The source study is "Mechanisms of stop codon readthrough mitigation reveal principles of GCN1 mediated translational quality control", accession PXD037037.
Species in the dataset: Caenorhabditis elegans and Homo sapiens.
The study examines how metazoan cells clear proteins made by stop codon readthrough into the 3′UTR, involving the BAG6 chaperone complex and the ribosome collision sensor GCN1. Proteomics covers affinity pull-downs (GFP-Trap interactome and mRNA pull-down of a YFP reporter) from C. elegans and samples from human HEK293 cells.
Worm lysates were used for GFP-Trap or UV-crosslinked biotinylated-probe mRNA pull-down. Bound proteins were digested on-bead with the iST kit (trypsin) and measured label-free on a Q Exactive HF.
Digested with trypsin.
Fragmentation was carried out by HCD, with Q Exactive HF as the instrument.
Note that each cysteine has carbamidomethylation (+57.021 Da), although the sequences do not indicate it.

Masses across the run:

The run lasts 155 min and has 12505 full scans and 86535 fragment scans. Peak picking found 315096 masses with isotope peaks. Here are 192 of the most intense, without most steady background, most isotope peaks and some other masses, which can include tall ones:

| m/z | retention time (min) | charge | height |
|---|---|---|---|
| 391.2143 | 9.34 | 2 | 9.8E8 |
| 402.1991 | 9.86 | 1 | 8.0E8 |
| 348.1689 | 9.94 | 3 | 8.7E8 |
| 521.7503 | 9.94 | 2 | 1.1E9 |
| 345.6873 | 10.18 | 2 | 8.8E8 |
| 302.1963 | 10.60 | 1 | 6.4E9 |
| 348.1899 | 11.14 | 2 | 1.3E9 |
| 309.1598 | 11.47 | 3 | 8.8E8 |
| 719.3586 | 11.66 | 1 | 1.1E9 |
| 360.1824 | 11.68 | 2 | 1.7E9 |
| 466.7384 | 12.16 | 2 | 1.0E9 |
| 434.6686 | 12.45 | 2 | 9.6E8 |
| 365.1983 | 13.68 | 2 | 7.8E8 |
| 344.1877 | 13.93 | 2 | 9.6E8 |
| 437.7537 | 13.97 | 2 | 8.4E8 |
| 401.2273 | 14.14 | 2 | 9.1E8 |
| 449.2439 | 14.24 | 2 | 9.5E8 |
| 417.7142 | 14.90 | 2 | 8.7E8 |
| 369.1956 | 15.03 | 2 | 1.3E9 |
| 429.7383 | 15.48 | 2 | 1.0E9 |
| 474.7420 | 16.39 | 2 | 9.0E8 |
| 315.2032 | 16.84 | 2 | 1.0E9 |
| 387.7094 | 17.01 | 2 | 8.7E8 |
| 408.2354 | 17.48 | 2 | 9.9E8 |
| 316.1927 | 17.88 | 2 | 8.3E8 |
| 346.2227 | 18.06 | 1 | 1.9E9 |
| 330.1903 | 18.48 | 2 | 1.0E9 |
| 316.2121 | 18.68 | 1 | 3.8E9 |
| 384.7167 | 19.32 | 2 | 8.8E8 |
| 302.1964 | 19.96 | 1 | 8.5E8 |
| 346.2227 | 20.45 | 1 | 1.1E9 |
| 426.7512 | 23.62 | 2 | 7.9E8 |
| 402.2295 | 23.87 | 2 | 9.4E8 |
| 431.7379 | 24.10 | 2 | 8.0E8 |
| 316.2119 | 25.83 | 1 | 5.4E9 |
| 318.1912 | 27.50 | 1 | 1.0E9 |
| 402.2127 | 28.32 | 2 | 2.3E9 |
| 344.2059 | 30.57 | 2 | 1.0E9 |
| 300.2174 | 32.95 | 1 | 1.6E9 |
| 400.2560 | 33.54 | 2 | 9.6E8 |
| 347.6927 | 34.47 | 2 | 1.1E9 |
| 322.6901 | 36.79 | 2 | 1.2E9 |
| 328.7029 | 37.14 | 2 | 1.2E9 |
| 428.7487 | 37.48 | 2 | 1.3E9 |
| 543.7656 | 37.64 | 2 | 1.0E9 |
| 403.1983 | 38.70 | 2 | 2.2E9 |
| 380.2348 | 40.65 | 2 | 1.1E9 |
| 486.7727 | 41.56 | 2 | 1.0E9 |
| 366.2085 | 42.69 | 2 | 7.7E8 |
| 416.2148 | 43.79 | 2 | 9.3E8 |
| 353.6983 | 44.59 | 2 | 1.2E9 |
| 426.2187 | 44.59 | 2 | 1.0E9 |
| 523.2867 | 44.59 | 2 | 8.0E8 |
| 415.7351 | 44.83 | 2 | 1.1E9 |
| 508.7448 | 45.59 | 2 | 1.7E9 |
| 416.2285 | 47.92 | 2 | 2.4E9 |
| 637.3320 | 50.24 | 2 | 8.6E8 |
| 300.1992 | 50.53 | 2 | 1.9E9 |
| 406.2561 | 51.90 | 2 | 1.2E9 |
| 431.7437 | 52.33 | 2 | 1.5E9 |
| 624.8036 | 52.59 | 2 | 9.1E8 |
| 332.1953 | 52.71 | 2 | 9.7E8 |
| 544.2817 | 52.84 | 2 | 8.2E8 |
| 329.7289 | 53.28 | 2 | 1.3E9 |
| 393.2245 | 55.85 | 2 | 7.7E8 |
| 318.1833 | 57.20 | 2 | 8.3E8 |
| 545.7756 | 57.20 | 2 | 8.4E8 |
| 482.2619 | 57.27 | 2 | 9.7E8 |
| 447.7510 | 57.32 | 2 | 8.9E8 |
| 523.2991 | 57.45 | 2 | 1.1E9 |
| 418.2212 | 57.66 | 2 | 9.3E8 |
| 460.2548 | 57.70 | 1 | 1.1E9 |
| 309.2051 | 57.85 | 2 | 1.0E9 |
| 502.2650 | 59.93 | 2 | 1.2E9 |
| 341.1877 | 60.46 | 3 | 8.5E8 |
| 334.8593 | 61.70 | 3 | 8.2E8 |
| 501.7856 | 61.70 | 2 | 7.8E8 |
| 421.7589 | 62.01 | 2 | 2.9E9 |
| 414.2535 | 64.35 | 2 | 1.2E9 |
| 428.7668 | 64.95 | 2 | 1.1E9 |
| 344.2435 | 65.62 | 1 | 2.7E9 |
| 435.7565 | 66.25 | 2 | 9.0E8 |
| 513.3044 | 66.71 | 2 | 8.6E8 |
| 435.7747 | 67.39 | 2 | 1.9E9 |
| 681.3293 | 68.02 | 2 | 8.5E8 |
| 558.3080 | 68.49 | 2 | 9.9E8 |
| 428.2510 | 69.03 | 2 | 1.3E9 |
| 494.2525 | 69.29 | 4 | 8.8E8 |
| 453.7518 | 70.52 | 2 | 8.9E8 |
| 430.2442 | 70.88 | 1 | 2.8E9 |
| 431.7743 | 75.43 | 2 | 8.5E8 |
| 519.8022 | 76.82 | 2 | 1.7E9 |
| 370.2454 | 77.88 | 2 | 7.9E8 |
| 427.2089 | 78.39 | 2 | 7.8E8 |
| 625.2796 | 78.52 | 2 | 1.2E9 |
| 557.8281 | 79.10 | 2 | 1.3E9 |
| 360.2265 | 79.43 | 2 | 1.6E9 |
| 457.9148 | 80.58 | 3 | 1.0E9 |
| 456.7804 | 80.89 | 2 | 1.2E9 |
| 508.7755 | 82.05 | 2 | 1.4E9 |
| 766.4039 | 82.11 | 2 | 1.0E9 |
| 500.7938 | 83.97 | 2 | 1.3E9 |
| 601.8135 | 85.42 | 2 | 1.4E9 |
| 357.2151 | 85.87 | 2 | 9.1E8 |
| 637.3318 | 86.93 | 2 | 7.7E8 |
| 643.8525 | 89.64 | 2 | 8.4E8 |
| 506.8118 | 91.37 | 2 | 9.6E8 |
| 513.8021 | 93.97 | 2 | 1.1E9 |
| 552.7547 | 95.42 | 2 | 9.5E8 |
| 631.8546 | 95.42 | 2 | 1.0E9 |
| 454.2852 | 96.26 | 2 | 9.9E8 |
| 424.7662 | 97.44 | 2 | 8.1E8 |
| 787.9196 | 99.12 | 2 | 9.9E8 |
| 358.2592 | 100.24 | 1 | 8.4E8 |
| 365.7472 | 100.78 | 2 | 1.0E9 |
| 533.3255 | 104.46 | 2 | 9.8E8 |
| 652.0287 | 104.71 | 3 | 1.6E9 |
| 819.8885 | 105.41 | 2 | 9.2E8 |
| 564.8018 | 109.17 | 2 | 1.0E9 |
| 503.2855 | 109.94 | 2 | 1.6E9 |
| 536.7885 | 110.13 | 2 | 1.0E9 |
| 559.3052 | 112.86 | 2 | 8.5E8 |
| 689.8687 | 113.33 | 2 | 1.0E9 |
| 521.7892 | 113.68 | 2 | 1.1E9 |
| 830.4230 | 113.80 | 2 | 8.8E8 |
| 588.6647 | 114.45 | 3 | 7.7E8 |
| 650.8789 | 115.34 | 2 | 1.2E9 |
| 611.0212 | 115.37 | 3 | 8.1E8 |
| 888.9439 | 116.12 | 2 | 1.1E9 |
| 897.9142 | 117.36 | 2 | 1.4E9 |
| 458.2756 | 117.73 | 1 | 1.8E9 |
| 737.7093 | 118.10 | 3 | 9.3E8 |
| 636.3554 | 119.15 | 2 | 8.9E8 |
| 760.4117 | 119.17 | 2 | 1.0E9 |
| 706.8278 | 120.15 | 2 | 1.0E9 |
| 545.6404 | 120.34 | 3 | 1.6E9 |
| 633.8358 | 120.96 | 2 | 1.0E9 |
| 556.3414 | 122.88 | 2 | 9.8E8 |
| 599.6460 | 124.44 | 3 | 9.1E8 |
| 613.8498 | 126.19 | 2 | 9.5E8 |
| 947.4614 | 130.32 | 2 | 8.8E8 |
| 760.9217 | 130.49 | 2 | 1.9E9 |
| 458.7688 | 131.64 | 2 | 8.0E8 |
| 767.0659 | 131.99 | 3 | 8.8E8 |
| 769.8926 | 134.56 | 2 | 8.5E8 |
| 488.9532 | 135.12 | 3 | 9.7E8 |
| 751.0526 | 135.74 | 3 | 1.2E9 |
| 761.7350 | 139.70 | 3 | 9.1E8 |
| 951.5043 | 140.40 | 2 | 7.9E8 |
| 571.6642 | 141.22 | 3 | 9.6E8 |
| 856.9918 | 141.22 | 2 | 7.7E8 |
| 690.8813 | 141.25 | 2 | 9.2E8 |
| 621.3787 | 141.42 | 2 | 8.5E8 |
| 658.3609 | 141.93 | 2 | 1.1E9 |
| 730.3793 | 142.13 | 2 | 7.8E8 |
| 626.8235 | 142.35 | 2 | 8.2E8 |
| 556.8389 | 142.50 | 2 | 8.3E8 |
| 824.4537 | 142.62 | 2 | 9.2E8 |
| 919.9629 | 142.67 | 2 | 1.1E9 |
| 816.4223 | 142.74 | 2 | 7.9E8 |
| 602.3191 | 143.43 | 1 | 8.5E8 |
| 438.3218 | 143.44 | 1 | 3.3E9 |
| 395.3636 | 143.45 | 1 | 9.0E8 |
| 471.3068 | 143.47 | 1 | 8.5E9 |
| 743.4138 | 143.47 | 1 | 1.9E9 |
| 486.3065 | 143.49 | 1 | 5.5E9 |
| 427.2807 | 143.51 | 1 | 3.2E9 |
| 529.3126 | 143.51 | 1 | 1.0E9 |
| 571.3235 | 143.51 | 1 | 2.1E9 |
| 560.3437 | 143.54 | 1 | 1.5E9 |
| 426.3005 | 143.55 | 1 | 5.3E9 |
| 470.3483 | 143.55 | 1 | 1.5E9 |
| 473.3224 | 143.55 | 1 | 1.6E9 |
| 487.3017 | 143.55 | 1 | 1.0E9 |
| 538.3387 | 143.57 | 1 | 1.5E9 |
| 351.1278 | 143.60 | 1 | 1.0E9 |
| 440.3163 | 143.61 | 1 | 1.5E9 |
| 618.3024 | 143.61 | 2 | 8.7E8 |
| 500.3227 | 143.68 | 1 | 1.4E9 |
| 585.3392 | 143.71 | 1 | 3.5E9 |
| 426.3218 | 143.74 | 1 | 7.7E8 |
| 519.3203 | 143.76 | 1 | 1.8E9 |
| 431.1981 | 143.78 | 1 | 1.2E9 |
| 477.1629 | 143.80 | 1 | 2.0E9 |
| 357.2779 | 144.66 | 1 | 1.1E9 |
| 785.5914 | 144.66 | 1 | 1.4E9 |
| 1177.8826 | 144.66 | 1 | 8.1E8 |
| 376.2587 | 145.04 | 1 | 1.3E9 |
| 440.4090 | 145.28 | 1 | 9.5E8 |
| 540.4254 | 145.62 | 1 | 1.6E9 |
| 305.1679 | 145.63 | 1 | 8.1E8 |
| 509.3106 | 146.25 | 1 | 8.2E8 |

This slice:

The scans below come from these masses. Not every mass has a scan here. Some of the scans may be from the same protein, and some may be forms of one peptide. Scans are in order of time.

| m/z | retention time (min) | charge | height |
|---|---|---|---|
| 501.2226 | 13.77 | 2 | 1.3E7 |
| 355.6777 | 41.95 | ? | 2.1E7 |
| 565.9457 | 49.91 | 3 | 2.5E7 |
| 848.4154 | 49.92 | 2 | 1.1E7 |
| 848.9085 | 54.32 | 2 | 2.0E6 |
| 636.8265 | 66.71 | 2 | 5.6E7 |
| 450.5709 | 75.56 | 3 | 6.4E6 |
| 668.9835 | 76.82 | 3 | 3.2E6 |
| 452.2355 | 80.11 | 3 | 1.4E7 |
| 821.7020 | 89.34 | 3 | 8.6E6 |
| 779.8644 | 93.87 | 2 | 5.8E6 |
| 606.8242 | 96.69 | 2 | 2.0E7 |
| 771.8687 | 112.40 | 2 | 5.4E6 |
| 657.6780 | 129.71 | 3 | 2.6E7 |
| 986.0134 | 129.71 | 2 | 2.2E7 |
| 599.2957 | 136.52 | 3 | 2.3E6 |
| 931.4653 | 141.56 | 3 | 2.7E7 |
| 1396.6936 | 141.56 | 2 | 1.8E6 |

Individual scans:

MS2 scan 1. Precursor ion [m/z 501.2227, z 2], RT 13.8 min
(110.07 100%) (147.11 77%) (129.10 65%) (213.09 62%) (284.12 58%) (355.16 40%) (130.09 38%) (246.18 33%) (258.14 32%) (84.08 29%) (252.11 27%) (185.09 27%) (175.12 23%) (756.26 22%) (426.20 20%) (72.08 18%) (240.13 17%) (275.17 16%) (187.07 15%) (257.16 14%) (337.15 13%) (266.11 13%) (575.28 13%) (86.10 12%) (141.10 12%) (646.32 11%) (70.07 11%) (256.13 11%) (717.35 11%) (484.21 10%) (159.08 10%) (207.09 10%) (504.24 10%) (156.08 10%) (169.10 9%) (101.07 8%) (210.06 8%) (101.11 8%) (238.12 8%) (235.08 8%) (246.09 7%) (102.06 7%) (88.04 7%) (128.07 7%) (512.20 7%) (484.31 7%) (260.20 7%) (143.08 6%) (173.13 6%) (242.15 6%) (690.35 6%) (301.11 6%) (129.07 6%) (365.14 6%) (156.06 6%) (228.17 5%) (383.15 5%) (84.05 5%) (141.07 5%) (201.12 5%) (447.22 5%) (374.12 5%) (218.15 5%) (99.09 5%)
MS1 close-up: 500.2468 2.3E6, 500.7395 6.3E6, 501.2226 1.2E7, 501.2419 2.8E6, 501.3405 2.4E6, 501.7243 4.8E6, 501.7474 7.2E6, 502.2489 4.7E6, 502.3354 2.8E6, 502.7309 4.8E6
What it could be:
1. HNMEEDVK	99%
Source protein: Disks large homolog 1 (dlg-1, G5ECY0)
Assigned peaks: 147.11 -> y1, 246.18 -> y2, 252.11 -> b2, 383.15 -> b3, 512.20 -> b4, 756.26 -> b6, 129.10 -> y1-H2O, 130.09 -> y1-NH3, 228.17 -> y2-H2O, 235.08 -> b2-NH3, 365.14 -> b3-H2O, 374.12 -> int(EED), 72.08 -> V immonium, 84.05 -> E-H2O immonium, 84.08 -> K-NH3 immonium, 88.04 -> D immonium, 101.11 -> K immonium, 102.06 -> E immonium, 110.07 -> H immonium

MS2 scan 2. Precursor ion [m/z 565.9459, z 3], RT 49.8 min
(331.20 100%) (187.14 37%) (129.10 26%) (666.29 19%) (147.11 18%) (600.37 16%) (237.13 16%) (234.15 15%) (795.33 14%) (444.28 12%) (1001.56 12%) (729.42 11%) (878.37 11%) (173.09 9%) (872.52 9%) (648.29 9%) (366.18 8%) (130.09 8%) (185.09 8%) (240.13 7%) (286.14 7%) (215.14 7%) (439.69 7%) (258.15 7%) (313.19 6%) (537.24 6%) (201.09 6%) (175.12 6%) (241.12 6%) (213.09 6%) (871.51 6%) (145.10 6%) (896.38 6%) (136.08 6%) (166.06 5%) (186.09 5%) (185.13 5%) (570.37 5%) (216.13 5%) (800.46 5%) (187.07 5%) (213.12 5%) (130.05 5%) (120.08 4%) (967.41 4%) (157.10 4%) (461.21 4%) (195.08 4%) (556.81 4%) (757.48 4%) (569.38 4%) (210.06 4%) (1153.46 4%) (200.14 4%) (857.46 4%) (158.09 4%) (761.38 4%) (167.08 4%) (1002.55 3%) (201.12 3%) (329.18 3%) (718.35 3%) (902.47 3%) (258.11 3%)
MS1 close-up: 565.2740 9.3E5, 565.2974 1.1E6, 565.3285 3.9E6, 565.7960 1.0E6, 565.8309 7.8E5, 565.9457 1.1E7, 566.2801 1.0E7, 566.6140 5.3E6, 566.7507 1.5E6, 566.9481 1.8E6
What it could be:
1. VHENGEETAEGVIPSK	99%
Source protein: Disks large homolog 1 (dlg-1, G5ECY0)
Assigned peaks: 147.11 -> y1, 234.15 -> y2, 331.20 -> y3, 444.28 -> y4, 600.37 -> y6, 729.42 -> y7, 237.13 -> b2, 366.18 -> b3, 537.24 -> b5, 666.29 -> b6, 795.33 -> b7, 896.38 -> b8, 967.41 -> b9, 129.10 -> y1-H2O, 130.09 -> y1-NH3, 216.13 -> y2-H2O, 313.19 -> y3-H2O, 157.10 -> y3-H2O²⁺, 878.37 -> b8-H2O, 439.69 -> b8-H2O²⁺, 145.10 -> int(TA-CO), 167.08 -> int(PS-H2O), 173.09 -> int(TA), 185.09 -> int(PS), 187.07 -> int(GE), 201.09 -> int(AE), 258.11 -> int(AEG), 286.14 -> int(EGV)

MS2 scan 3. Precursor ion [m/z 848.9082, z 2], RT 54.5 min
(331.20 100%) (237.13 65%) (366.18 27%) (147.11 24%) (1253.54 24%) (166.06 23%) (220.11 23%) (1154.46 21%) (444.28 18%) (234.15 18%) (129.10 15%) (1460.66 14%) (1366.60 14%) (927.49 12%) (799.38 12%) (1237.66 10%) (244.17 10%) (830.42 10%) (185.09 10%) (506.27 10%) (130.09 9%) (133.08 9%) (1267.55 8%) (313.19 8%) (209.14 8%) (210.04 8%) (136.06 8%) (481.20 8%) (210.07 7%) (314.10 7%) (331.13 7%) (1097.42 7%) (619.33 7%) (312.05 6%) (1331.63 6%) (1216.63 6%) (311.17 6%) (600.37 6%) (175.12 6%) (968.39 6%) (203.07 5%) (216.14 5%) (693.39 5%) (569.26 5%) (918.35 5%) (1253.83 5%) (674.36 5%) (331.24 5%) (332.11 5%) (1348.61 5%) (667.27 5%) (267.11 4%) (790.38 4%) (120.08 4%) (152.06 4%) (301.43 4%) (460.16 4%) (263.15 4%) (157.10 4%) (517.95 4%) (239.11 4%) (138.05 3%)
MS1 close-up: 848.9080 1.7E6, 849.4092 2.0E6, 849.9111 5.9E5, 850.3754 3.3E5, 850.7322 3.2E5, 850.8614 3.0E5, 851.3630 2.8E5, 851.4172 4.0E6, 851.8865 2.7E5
Relative to scan 2, this peptide measures about 0.99 Da heavier. The peaks in common include that scan's b2, b3, y1, y2, y3, y4 and y6. Shifted by that mass: that scan's b6 to 667.27, b9 to 968.39.
What it could be:
1. VHEN[+0.9840]GEETAEGVIPSK	99%
Source protein: Disks large homolog 1 (dlg-1, G5ECY0)
Assigned peaks: 147.11 -> y1, 234.15 -> y2, 331.20 -> y3, 444.28 -> y4, 600.37 -> y6, 1331.63 -> y13, 1460.66 -> y14, 799.38 -> y15²⁺, 237.13 -> b2, 366.18 -> b3, 481.20 -> b4, 667.27 -> b6, 968.39 -> b9, 1097.42 -> b10, 1154.46 -> b11, 1253.54 -> b12, 1366.60 -> b13, 129.10 -> y1-H2O, 130.09 -> y1-NH3, 216.14 -> y2-H2O, 313.19 -> y3-H2O, 790.38 -> y15-H2O²⁺, 1348.61 -> b13-H2O, 209.14 -> a2, 157.10 -> int(GV), 185.09 -> int(PS), 239.11 -> int(HE-CO), 267.11 -> int(HE)

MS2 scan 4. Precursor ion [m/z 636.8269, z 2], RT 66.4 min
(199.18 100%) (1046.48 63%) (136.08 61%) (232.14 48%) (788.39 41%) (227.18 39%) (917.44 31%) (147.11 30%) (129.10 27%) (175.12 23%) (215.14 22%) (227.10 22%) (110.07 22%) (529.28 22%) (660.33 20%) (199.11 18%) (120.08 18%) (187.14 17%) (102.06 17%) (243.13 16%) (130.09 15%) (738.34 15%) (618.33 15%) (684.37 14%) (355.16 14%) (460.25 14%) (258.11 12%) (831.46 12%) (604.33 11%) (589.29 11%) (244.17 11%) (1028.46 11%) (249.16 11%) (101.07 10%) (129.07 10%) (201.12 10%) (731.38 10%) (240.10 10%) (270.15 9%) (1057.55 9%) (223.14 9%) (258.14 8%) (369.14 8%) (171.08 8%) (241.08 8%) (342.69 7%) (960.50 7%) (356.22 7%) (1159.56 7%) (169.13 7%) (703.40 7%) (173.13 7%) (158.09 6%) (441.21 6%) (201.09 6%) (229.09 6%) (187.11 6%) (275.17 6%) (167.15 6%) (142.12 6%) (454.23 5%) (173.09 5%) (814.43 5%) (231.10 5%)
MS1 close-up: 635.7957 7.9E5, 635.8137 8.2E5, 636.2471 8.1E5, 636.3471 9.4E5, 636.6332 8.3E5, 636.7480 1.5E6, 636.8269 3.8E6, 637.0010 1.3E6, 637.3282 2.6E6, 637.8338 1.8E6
What it could be:
1. IIEEGAAELDGR	99%
Source protein: Disks large homolog 1 (dlg-1, G5ECY0)
Assigned peaks: 175.12 -> y1, 232.14 -> y2, 460.25 -> y4, 589.29 -> y5, 660.33 -> y6, 731.38 -> y7, 788.39 -> y8, 917.44 -> y9, 1046.48 -> y10, 1159.56 -> y11, 227.18 -> b2, 356.22 -> b3, 158.09 -> y1-NH3, 1028.46 -> y10-H2O, 199.18 -> a2, 101.07 -> int(GA-CO), 129.07 -> int(GA), 173.09 -> int(AE-CO), 201.09 -> int(AE), 215.14 -> int(IE-CO), 240.10 -> int(EGA-H2O), 243.13 -> int(IE), 258.11 -> int(EGA), 102.06 -> E immonium

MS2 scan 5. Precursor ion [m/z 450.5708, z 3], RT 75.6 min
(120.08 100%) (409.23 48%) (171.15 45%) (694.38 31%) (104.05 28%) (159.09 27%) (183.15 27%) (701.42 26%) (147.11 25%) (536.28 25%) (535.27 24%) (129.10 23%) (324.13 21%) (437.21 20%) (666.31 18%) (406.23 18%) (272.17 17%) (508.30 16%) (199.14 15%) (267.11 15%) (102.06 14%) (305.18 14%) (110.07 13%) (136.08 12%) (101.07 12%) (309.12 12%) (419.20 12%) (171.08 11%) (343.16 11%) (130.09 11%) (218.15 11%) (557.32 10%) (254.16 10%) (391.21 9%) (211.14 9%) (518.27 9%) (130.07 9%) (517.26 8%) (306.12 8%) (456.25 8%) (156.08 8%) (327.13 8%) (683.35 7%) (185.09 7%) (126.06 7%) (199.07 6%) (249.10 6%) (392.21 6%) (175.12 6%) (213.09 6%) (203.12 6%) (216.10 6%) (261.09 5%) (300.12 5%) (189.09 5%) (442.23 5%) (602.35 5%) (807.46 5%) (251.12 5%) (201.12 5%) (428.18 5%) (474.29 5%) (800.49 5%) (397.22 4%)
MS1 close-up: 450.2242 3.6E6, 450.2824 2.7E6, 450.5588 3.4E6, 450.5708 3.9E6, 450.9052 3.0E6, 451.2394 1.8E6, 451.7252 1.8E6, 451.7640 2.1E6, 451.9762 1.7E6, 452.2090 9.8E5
What it could be:
1. ESQTPIWVPRH	99%
Source protein: Disks large homolog 1 (dlg-1, G5ECY0)
Assigned peaks: 156.08 -> y1, 409.23 -> y3, 508.30 -> y4, 694.38 -> y5, 807.46 -> y6, 392.21 -> y3-NH3, 199.07 -> b2-H2O, 327.13 -> b3-H2O, 428.18 -> b4-H2O, 102.06 -> a1, 189.09 -> a2, 397.22 -> int(PIW), 101.07 -> Q immonium, 110.07 -> H immonium, 159.09 -> W immonium
Probably mixed in: EHGLVFMETSAK (3+, m/z 450.22): 147.11 -> y1, 218.15 -> y2, 267.11 -> b2, 305.18 -> y3, 324.13 -> b3, 406.23 -> y4, 437.21 -> b4, 535.27 -> y5, 536.28 -> b5, 666.31 -> y6, 683.35 -> b6

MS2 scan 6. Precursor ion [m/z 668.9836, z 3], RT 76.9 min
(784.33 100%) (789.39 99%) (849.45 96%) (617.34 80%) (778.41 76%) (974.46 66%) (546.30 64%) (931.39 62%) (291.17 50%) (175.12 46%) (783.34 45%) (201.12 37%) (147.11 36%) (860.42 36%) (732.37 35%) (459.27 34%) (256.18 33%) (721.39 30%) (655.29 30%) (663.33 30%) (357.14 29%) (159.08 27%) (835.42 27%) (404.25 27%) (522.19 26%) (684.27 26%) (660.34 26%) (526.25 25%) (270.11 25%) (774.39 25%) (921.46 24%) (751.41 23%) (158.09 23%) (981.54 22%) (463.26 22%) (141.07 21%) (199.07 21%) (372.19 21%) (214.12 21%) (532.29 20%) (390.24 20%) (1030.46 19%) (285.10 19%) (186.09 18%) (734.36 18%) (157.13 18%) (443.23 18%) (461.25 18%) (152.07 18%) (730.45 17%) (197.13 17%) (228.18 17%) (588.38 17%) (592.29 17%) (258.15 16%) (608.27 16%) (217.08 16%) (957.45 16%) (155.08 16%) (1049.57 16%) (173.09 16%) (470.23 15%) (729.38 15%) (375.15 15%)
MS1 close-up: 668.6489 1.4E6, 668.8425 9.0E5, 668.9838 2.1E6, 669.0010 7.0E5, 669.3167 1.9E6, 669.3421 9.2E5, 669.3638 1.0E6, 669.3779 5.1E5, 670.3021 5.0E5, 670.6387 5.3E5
What it could be:
1. HM[+15.9949]LQEEFVNAGDASGAGVR selected as M+1	95%
Source protein: Mitochondrial Ribosomal Protein, Small (mrps-30, O61818)
Assigned peaks: 175.12 -> y1, 459.27 -> y5, 546.30 -> y6, 617.34 -> y7, 732.37 -> y8, 789.39 -> y9, 860.42 -> y10, 974.46 -> y11, 285.10 -> b2, 526.25 -> b4, 655.29 -> b5, 784.33 -> b6, 931.39 -> b7, 1030.46 -> b8, 608.27 -> b10²⁺, 158.09 -> y1-NH3, 256.18 -> y2-H2O, 957.45 -> y11-NH3, 186.09 -> int(GAG)

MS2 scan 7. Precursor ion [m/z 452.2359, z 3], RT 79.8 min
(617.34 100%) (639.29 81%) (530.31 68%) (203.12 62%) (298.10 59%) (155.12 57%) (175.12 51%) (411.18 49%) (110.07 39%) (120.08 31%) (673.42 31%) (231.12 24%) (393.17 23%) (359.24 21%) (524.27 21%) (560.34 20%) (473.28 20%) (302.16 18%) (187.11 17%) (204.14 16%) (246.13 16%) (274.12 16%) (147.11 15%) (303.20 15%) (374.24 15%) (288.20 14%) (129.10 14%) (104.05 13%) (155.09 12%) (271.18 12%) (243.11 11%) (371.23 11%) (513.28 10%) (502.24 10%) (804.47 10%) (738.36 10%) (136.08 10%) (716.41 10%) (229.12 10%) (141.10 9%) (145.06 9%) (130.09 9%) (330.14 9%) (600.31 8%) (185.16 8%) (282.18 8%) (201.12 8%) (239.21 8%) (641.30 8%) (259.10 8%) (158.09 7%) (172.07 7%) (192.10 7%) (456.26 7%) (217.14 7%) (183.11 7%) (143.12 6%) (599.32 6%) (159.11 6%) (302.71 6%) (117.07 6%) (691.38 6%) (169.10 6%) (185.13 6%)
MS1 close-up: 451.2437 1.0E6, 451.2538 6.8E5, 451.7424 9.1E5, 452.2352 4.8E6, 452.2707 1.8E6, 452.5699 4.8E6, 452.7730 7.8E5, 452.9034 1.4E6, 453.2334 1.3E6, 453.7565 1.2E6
What it could be:
1. HCILDVSGNAIR	99%
Source protein: Disks large homolog 1 (dlg-1, G5ECY0)
Assigned peaks: 175.12 -> y1, 288.20 -> y2, 359.24 -> y3, 473.28 -> y4, 530.31 -> y5, 617.34 -> y6, 716.41 -> y7, 298.10 -> b2, 411.18 -> b3, 524.27 -> b4, 639.29 -> b5, 738.36 -> b6, 158.09 -> y1-NH3, 271.18 -> y2-NH3, 456.26 -> y4-NH3, 513.28 -> y5-NH3, 599.32 -> y6-H2O, 600.31 -> y6-NH3, 393.17 -> b3-H2O, 117.07 -> int(SG-CO), 145.06 -> int(SG), 159.11 -> int(VS-CO), 169.10 -> int(VS-H2O), 172.07 -> int(GN), 185.13 -> int(AI), 187.11 -> int(VS), 201.12 -> int(LD-CO), 229.12 -> int(LD), 243.11 -> int(GNA), 246.13 -> int(CI-CO), 259.10 -> int(SGN), 274.12 -> int(CI), 330.14 -> int(SGNA), 110.07 -> H immonium

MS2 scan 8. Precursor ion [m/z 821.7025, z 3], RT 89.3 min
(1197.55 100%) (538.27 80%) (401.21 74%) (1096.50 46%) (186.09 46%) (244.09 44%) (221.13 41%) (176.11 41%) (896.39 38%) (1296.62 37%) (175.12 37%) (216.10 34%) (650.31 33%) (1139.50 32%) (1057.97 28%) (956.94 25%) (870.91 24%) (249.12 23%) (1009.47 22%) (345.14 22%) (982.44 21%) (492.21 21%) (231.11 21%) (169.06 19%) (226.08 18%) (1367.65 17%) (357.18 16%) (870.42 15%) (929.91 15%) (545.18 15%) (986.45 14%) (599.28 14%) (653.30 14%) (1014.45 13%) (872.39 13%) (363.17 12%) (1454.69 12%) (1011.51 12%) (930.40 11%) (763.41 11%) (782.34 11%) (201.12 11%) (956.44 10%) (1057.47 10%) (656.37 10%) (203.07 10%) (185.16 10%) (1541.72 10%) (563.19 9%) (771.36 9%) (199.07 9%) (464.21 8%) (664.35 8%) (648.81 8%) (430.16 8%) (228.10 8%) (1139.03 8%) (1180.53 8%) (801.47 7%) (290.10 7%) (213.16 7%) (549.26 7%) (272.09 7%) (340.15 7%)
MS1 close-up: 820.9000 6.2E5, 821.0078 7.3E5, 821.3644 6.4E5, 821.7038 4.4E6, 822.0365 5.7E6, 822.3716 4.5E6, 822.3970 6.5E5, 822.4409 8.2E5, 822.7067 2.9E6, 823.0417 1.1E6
What it could be:
1. FTNELDSDSSAVTSLNEDHPER	99%
Source protein: Innexin-2 (inx-2, Q9U3K5)
Assigned peaks: 175.12 -> y1, 401.21 -> y3, 538.27 -> y4, 653.30 -> y5, 782.34 -> y6, 896.39 -> y7, 1009.47 -> y8, 1096.50 -> y9, 1197.55 -> y10, 599.28 -> y10²⁺, 1296.62 -> y11, 648.81 -> y11²⁺, 1367.65 -> y12, 1454.69 -> y13, 1541.72 -> y14, 771.36 -> y14²⁺, 872.39 -> y16²⁺, 929.91 -> y17²⁺, 986.45 -> y18²⁺, 249.12 -> b2, 363.17 -> b3, 492.21 -> b4, 1180.53 -> y10-NH3, 231.11 -> b2-H2O, 221.13 -> a2, 464.21 -> a4, 201.12 -> int(VT), 203.07 -> int(DS), 216.10 -> int(TN), 226.08 -> int(NE-H2O), 244.09 -> int(NE), 272.09 -> int(SDS-H2O), 290.10 -> int(SDS), 345.14 -> int(TNE), 357.18 -> int(NEL)

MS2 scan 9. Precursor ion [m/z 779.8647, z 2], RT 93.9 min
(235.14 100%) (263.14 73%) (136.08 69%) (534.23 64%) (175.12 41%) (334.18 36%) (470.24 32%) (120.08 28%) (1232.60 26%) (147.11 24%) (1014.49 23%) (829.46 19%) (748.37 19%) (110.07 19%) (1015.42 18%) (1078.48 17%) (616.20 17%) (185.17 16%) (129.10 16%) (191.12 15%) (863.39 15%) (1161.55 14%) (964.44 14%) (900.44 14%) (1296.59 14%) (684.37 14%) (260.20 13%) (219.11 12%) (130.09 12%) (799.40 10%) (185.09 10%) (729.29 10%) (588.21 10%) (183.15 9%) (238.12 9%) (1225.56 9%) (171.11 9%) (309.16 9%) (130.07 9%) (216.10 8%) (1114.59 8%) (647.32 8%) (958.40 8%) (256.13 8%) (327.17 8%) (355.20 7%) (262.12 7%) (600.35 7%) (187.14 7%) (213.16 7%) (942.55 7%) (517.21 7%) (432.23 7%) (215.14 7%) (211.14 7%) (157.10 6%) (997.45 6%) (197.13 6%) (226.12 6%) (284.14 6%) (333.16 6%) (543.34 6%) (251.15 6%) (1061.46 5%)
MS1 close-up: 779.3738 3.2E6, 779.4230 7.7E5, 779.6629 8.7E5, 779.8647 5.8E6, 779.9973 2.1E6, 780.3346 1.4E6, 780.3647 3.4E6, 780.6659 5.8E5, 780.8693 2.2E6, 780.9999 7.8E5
What it could be:
1. YVAFNTDTIPM[+15.9949]DR	99%
Source protein: Innexin-2 (inx-2, Q9U3K5)
Assigned peaks: 175.12 -> y1, 534.23 -> y4, 647.32 -> y5, 748.37 -> y6, 863.39 -> y7, 964.44 -> y8, 1078.48 -> y9, 1225.56 -> y10, 1296.59 -> y11, 263.14 -> b2, 334.18 -> b3, 470.24 -> y4-CH4SO, 517.21 -> y4-NH3, 684.37 -> y6-CH4SO, 799.40 -> y7-CH4SO, 900.44 -> y8-CH4SO, 1014.49 -> y9-CH4SO, 1061.46 -> y9-NH3, 1161.55 -> y10-CH4SO, 1232.60 -> y11-CH4SO, 235.14 -> a2, 171.11 -> int(VA), 183.15 -> int(IP-CO), 187.14 -> int(TI-CO), 191.12 -> int(AF-CO), 197.13 -> int(TI-H2O), 211.14 -> int(IP), 215.14 -> int(TI), 216.10 -> int(NT), 219.11 -> int(AF), 262.12 -> int(FN), 333.16 -> int(AFN), 432.23 -> int(VAFN), 120.08 -> F immonium, 136.08 -> Y immonium

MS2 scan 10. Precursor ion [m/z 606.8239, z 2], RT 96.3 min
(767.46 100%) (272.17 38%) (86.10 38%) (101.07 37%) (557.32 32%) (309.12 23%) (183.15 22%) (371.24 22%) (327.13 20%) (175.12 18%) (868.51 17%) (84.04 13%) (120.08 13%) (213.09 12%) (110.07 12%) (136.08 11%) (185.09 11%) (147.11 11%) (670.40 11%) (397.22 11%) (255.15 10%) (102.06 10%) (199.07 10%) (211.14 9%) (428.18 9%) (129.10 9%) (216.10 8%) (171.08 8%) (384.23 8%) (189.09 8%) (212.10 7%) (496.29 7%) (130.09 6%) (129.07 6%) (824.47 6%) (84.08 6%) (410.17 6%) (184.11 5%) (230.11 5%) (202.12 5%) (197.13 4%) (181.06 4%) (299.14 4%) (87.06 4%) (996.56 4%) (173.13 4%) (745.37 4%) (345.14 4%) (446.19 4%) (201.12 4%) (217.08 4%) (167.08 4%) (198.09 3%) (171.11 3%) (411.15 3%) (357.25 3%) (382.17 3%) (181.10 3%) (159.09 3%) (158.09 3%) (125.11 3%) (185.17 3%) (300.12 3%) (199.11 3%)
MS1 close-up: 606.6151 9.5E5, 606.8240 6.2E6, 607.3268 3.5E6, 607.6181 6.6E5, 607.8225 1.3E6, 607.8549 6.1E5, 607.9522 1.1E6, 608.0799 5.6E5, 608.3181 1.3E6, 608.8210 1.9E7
Against scan 5, the neutral mass is about 137.06 Da lighter. Moved by the same mass: scan 5's y3 to 272.17 (y2 here), y4 to 371.24 (y3 here), y5 to 557.32 (y4 here), y6 to 670.40 (y5 here).
What it could be:
1. ESQTPIWVPR	99%
Source protein: Disks large homolog 1 (dlg-1, G5ECY0)
Assigned peaks: 175.12 -> y1, 272.17 -> y2, 371.24 -> y3, 557.32 -> y4, 670.40 -> y5, 767.46 -> y6, 384.23 -> y6²⁺, 868.51 -> y7, 996.56 -> y8, 217.08 -> b2, 345.14 -> b3, 446.19 -> b4, 158.09 -> y1-NH3, 255.15 -> y2-NH3, 199.07 -> b2-H2O, 327.13 -> b3-H2O, 428.18 -> b4-H2O, 102.06 -> a1, 189.09 -> a2, 171.11 -> int(TP-CO), 181.10 -> int(TP-H2O), 183.15 -> int(PI-CO), 197.13 -> int(VP), 198.09 -> int(SQ-H2O), 199.11 -> int(TP), 202.12 -> int(QT-CO), 211.14 -> int(PI), 212.10 -> int(QT-H2O), 216.10 -> int(SQ), 230.11 -> int(QT), 397.22 -> int(PIW), 496.29 -> int(PIWV), 84.04 -> E-H2O immonium, 86.10 -> L/I immonium, 101.07 -> Q immonium, 159.09 -> W immonium

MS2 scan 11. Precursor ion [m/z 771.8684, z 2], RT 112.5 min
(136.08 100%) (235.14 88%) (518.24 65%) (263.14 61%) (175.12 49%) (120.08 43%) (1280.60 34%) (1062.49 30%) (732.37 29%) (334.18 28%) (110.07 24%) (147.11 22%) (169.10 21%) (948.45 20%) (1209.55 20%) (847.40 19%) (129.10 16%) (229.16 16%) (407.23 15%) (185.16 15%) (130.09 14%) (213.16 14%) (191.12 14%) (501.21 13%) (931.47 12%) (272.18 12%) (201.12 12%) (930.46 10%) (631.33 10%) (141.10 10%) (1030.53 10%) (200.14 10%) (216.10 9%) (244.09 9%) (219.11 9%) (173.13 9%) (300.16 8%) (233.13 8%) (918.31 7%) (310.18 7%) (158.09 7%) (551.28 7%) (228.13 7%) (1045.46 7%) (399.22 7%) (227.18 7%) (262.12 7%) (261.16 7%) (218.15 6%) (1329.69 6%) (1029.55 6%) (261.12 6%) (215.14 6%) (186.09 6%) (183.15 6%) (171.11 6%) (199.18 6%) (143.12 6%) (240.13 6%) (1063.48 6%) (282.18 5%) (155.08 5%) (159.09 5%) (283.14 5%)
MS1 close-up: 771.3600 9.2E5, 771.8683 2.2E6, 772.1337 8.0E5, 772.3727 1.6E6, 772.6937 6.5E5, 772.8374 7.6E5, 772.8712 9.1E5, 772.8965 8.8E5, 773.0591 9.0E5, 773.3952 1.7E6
Against scan 9, the neutral mass is about 15.99 Da lighter. The peaks in common include that scan's b2, b3 and y1. Moved by the same mass: scan 9's y4 to 518.24, y5 to 631.33, y6 to 732.37, y7 to 847.40, y8 to 948.45.
What it could be:
1. YVAFNTDTIPMDR	99%
Source protein: Innexin-2 (inx-2, Q9U3K5)
Assigned peaks: 175.12 -> y1, 518.24 -> y4, 631.33 -> y5, 732.37 -> y6, 847.40 -> y7, 948.45 -> y8, 1062.49 -> y9, 1209.55 -> y10, 1280.60 -> y11, 263.14 -> b2, 334.18 -> b3, 158.09 -> y1-NH3, 501.21 -> y4-NH3, 1045.46 -> y9-NH3, 235.14 -> a2, 143.12 -> int(VA-CO), 171.11 -> int(VA), 191.12 -> int(AF-CO), 215.14 -> int(TI), 216.10 -> int(NT), 219.11 -> int(AF), 262.12 -> int(FN), 120.08 -> F immonium, 136.08 -> Y immonium

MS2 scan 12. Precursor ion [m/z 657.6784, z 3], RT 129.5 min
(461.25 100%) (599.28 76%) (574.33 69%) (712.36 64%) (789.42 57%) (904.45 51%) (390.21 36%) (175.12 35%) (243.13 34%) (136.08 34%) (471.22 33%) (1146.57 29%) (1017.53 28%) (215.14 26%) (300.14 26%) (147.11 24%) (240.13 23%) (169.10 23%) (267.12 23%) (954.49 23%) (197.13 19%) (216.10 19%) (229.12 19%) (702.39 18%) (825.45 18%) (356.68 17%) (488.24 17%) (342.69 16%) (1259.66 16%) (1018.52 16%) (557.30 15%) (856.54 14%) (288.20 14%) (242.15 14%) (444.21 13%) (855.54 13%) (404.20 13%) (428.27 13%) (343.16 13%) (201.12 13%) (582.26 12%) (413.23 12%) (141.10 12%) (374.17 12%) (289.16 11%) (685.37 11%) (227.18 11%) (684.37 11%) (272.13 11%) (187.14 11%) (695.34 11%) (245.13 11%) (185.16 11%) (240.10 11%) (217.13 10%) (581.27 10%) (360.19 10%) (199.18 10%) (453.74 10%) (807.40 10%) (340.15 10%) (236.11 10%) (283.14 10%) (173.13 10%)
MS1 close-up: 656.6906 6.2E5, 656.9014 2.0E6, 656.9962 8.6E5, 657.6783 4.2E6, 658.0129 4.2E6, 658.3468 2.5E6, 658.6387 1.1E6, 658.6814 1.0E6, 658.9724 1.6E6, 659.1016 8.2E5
What it could be:
1. PSSAQQILELDSQLATNR	99%
Source protein: Disks large homolog 1 (dlg-1, G5ECY0)
Assigned peaks: 175.12 -> y1, 289.16 -> y2, 390.21 -> y3, 461.25 -> y4, 574.33 -> y5, 702.39 -> y6, 789.42 -> y7, 904.45 -> y8, 1017.53 -> y9, 1146.57 -> y10, 1259.66 -> y11, 471.22 -> b5, 599.28 -> b6, 712.36 -> b7, 825.45 -> b8, 954.49 -> b9, 272.13 -> y2-NH3, 557.30 -> y5-NH3, 684.37 -> y6-H2O, 685.37 -> y6-NH3, 342.69 -> y6-H2O²⁺, 581.27 -> b6-H2O, 582.26 -> b6-NH3, 695.34 -> b7-NH3, 199.18 -> int(IL-CO), 201.12 -> int(LD-CO), 215.14 -> int(LE-CO), 216.10 -> int(SQ), 227.18 -> int(IL), 229.12 -> int(LD), 242.15 -> int(QI), 243.13 -> int(LE)

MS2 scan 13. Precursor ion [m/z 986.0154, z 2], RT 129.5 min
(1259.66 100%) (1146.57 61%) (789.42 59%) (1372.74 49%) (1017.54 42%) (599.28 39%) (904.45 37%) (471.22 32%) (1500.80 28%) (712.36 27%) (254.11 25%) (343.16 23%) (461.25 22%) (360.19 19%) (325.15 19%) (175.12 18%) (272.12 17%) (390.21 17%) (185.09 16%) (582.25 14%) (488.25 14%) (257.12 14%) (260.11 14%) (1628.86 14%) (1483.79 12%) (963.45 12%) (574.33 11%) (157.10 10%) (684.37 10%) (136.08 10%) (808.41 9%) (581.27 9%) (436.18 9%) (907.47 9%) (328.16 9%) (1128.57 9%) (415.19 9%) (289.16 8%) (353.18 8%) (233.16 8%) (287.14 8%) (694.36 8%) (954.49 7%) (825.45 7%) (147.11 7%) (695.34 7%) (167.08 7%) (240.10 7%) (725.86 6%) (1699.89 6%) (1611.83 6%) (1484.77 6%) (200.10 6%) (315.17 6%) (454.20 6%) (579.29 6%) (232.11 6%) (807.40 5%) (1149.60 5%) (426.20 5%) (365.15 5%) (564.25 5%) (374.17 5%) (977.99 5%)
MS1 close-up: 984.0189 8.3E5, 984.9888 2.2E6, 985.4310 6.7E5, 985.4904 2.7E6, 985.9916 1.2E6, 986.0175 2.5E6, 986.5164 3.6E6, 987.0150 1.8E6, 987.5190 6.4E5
The same neutral mass as scan 12, at another charge and at about the same time. Shared peaks include scan 12's y3, y4, y5, y7, y8, y9, y10 and y11.
What it could be:
1. PSSAQQILELDSQLATNR	99%
Source protein: Disks large homolog 1 (dlg-1, G5ECY0)
Assigned peaks: 175.12 -> y1, 289.16 -> y2, 390.21 -> y3, 461.25 -> y4, 574.33 -> y5, 789.42 -> y7, 904.45 -> y8, 1017.54 -> y9, 1146.57 -> y10, 1259.66 -> y11, 1372.74 -> y12, 1500.80 -> y13, 1628.86 -> y14, 1699.89 -> y15, 185.09 -> b2, 272.12 -> b3, 343.16 -> b4, 471.22 -> b5, 599.28 -> b6, 712.36 -> b7, 825.45 -> b8, 954.49 -> b9, 684.37 -> y6-H2O, 1128.57 -> y10-H2O, 1483.79 -> y13-NH3, 1611.83 -> y14-NH3, 167.08 -> b2-H2O, 254.11 -> b3-H2O, 325.15 -> b4-H2O, 454.20 -> b5-NH3, 581.27 -> b6-H2O, 582.25 -> b6-NH3, 694.36 -> b7-H2O, 695.34 -> b7-NH3, 157.10 -> a2, 315.17 -> a4, 200.10 -> int(AQ), 257.12 -> int(QQ), 287.14 -> int(SAQ), 374.17 -> int(SSAQ), 415.19 -> int(SAQQ)

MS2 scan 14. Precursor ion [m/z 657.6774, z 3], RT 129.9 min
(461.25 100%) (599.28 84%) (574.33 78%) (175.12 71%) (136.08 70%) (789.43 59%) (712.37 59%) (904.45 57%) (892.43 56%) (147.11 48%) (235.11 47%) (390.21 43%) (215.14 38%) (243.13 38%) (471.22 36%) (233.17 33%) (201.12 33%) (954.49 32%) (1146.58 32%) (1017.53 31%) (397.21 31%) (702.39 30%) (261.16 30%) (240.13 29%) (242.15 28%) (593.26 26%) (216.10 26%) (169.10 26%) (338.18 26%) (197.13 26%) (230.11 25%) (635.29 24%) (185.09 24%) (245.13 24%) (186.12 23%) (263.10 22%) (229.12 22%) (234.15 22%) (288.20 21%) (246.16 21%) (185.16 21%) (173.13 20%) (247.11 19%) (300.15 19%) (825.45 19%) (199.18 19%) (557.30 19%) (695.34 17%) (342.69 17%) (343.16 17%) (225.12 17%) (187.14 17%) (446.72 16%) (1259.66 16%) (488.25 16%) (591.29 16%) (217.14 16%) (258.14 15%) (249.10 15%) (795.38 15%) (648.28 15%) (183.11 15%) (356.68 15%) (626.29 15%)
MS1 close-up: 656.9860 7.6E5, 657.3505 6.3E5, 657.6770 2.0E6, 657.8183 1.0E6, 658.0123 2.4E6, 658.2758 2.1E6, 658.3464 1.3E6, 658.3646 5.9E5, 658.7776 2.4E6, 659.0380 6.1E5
Same precursor as scan 12 and at about the same time. Recurring here: that scan's y4, y5, y6, y7, y8, y9, y10 and y11.
What it could be:
1. PSSAQQILELDSQLATNR	99%
Source protein: Disks large homolog 1 (dlg-1, G5ECY0)
Assigned peaks: 175.12 -> y1, 390.21 -> y3, 461.25 -> y4, 574.33 -> y5, 702.39 -> y6, 789.43 -> y7, 904.45 -> y8, 1017.53 -> y9, 1146.58 -> y10, 1259.66 -> y11, 185.09 -> b2, 343.16 -> b4, 471.22 -> b5, 599.28 -> b6, 712.37 -> b7, 825.45 -> b8, 954.49 -> b9, 557.30 -> y5-NH3, 695.34 -> b7-NH3, 201.12 -> int(LD-CO), 215.14 -> int(LE-CO), 216.10 -> int(SQ), 225.12 -> int(LE-H2O), 229.12 -> int(LD), 242.15 -> int(QI), 243.13 -> int(LE)

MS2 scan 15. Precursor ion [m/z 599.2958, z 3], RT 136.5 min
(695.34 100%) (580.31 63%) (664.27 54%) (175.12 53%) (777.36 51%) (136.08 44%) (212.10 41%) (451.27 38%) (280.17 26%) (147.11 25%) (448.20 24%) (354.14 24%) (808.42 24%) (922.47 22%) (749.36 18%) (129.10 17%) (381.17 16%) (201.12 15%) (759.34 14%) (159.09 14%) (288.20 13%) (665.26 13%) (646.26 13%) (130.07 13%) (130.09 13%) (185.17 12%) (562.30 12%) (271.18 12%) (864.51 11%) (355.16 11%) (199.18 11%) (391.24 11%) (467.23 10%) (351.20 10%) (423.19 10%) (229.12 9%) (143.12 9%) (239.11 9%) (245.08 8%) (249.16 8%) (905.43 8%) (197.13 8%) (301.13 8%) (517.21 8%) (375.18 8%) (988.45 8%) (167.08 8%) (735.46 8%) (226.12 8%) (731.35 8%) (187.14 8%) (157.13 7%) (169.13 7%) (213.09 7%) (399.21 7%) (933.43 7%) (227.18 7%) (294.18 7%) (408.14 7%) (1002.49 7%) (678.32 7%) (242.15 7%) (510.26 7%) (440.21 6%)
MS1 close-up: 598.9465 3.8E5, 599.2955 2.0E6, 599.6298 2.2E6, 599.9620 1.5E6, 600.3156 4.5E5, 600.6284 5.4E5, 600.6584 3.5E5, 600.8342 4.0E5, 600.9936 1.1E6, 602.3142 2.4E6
What it could be:
1. FYHTDIPNIDEYLR	99%
Source protein: UDENN domain-containing protein (rme-4, Q7K7A5)
Assigned peaks: 175.12 -> y1, 288.20 -> y2, 451.27 -> y3, 580.31 -> y4, 695.34 -> y5, 808.42 -> y6, 922.47 -> y7, 510.26 -> y8²⁺, 448.20 -> b3, 664.27 -> b5, 777.36 -> b6, 988.45 -> b8, 271.18 -> y2-NH3, 562.30 -> y4-H2O, 678.32 -> y5-NH3, 905.43 -> y7-NH3, 1002.49 -> y8-NH3, 646.26 -> b5-H2O, 759.34 -> b6-H2O, 749.36 -> a6, 201.12 -> int(DI-CO), 212.10 -> int(PN), 229.12 -> int(DI), 239.11 -> int(HT), 245.08 -> int(DE), 301.13 -> int(YH), 354.14 -> int(HTD), 408.14 -> int(DEY), 440.21 -> int(DIPN), 467.23 -> int(HTDI), 517.21 -> int(YHTD), 136.08 -> Y immonium

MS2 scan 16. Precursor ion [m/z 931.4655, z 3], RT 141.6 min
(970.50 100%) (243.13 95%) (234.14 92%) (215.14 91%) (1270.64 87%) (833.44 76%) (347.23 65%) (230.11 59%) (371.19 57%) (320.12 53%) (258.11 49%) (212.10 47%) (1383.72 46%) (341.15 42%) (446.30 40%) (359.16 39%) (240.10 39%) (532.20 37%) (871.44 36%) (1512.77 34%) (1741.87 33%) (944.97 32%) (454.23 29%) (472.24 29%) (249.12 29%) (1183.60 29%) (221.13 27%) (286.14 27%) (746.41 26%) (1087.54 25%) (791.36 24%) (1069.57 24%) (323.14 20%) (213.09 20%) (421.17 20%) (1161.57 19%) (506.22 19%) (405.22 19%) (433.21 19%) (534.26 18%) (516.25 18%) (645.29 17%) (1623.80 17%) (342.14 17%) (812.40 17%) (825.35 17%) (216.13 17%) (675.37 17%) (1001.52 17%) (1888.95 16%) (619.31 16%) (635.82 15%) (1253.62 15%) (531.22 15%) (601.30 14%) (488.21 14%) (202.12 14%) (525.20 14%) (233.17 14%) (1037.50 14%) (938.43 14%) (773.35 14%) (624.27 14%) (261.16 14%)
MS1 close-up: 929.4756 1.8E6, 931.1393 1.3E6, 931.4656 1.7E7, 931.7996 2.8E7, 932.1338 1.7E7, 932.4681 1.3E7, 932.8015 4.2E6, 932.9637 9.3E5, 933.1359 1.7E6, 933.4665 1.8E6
What it could be:
1. IEQTFGDLFTQEISNVHSANDVLSK	99%
Source protein: Disks large homolog 1 (dlg-1, G5ECY0)
Assigned peaks: 234.14 -> y2, 347.23 -> y3, 446.30 -> y4, 675.37 -> y6, 746.41 -> y7, 833.44 -> y8, 970.50 -> y9, 1069.57 -> y10, 1183.60 -> y11, 1270.64 -> y12, 635.82 -> y12²⁺, 1383.72 -> y13, 1512.77 -> y14, 1741.87 -> y16, 871.44 -> y16²⁺, 1888.95 -> y17, 944.97 -> y17²⁺, 1001.52 -> y18²⁺, 1087.54 -> y20²⁺, 243.13 -> b2, 371.19 -> b3, 472.24 -> b4, 619.31 -> b5, 791.36 -> b7, 216.13 -> y2-H2O, 1623.80 -> y15-NH3, 812.40 -> y15-NH3²⁺, 454.23 -> b4-H2O, 601.30 -> b5-H2O, 773.35 -> b7-H2O, 215.14 -> a2, 202.12 -> int(QT-CO), 212.10 -> int(QT-H2O), 221.13 -> int(TF-CO), 230.11 -> int(QT), 233.17 -> int(LF-CO), 240.10 -> int(EQ-H2O), 249.12 -> int(TF), 258.11 -> int(EQ), 261.16 -> int(LF), 286.14 -> int(GDL), 320.12 -> int(FGD), 341.15 -> int(EQT-H2O), 359.16 -> int(EQT), 421.17 -> int(TFGD), 433.21 -> int(FGDL)

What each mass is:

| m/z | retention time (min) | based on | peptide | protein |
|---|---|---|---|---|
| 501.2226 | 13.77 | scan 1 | HNMEEDVK | dlg-1 |
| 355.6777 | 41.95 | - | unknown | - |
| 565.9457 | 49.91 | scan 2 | VHENGEETAEGVIPSK | dlg-1 |
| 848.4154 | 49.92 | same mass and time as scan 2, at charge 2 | VHENGEETAEGVIPSK | dlg-1 |
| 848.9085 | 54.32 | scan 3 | VHEN[+0.9840]GEETAEGVIPSK | dlg-1 |
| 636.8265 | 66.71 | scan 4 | IIEEGAAELDGR | dlg-1 |
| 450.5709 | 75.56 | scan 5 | ESQTPIWVPRH | dlg-1 |
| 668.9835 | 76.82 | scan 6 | HM[+15.9949]LQEEFVNAGDASGAGVR selected as M+1 | mrps-30 |
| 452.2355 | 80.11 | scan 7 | HCILDVSGNAIR | dlg-1 |
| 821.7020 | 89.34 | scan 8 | FTNELDSDSSAVTSLNEDHPER | inx-2 |
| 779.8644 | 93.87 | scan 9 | YVAFNTDTIPM[+15.9949]DR | inx-2 |
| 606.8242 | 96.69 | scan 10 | ESQTPIWVPR | dlg-1 |
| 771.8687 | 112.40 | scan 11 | YVAFNTDTIPMDR | inx-2 |
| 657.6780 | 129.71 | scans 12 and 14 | PSSAQQILELDSQLATNR | dlg-1 |
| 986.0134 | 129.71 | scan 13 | PSSAQQILELDSQLATNR | dlg-1 |
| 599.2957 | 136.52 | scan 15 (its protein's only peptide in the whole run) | FYHTDIPNIDEYLR | rme-4 (rests on one peptide) |
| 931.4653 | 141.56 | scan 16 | IEQTFGDLFTQEISNVHSANDVLSK | dlg-1 |
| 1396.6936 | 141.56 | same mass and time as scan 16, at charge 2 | IEQTFGDLFTQEISNVHSANDVLSK | dlg-1 |

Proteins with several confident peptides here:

- Scans 1, 2, 3, 4, 5, 7, 10, 12, 13, 14 and 16: 8 peptides of Disks large homolog 1 (dlg-1, G5ECY0). These scans cover residues 395-406, 668-683, 821-828, 859-870, 887-904, 925-949 and 957-967 of its 967 residues.
- Scans 8, 9 and 11: 2 peptides of Innexin-2 (inx-2, Q9U3K5). These scans cover residues 358-392 of its 419 residues.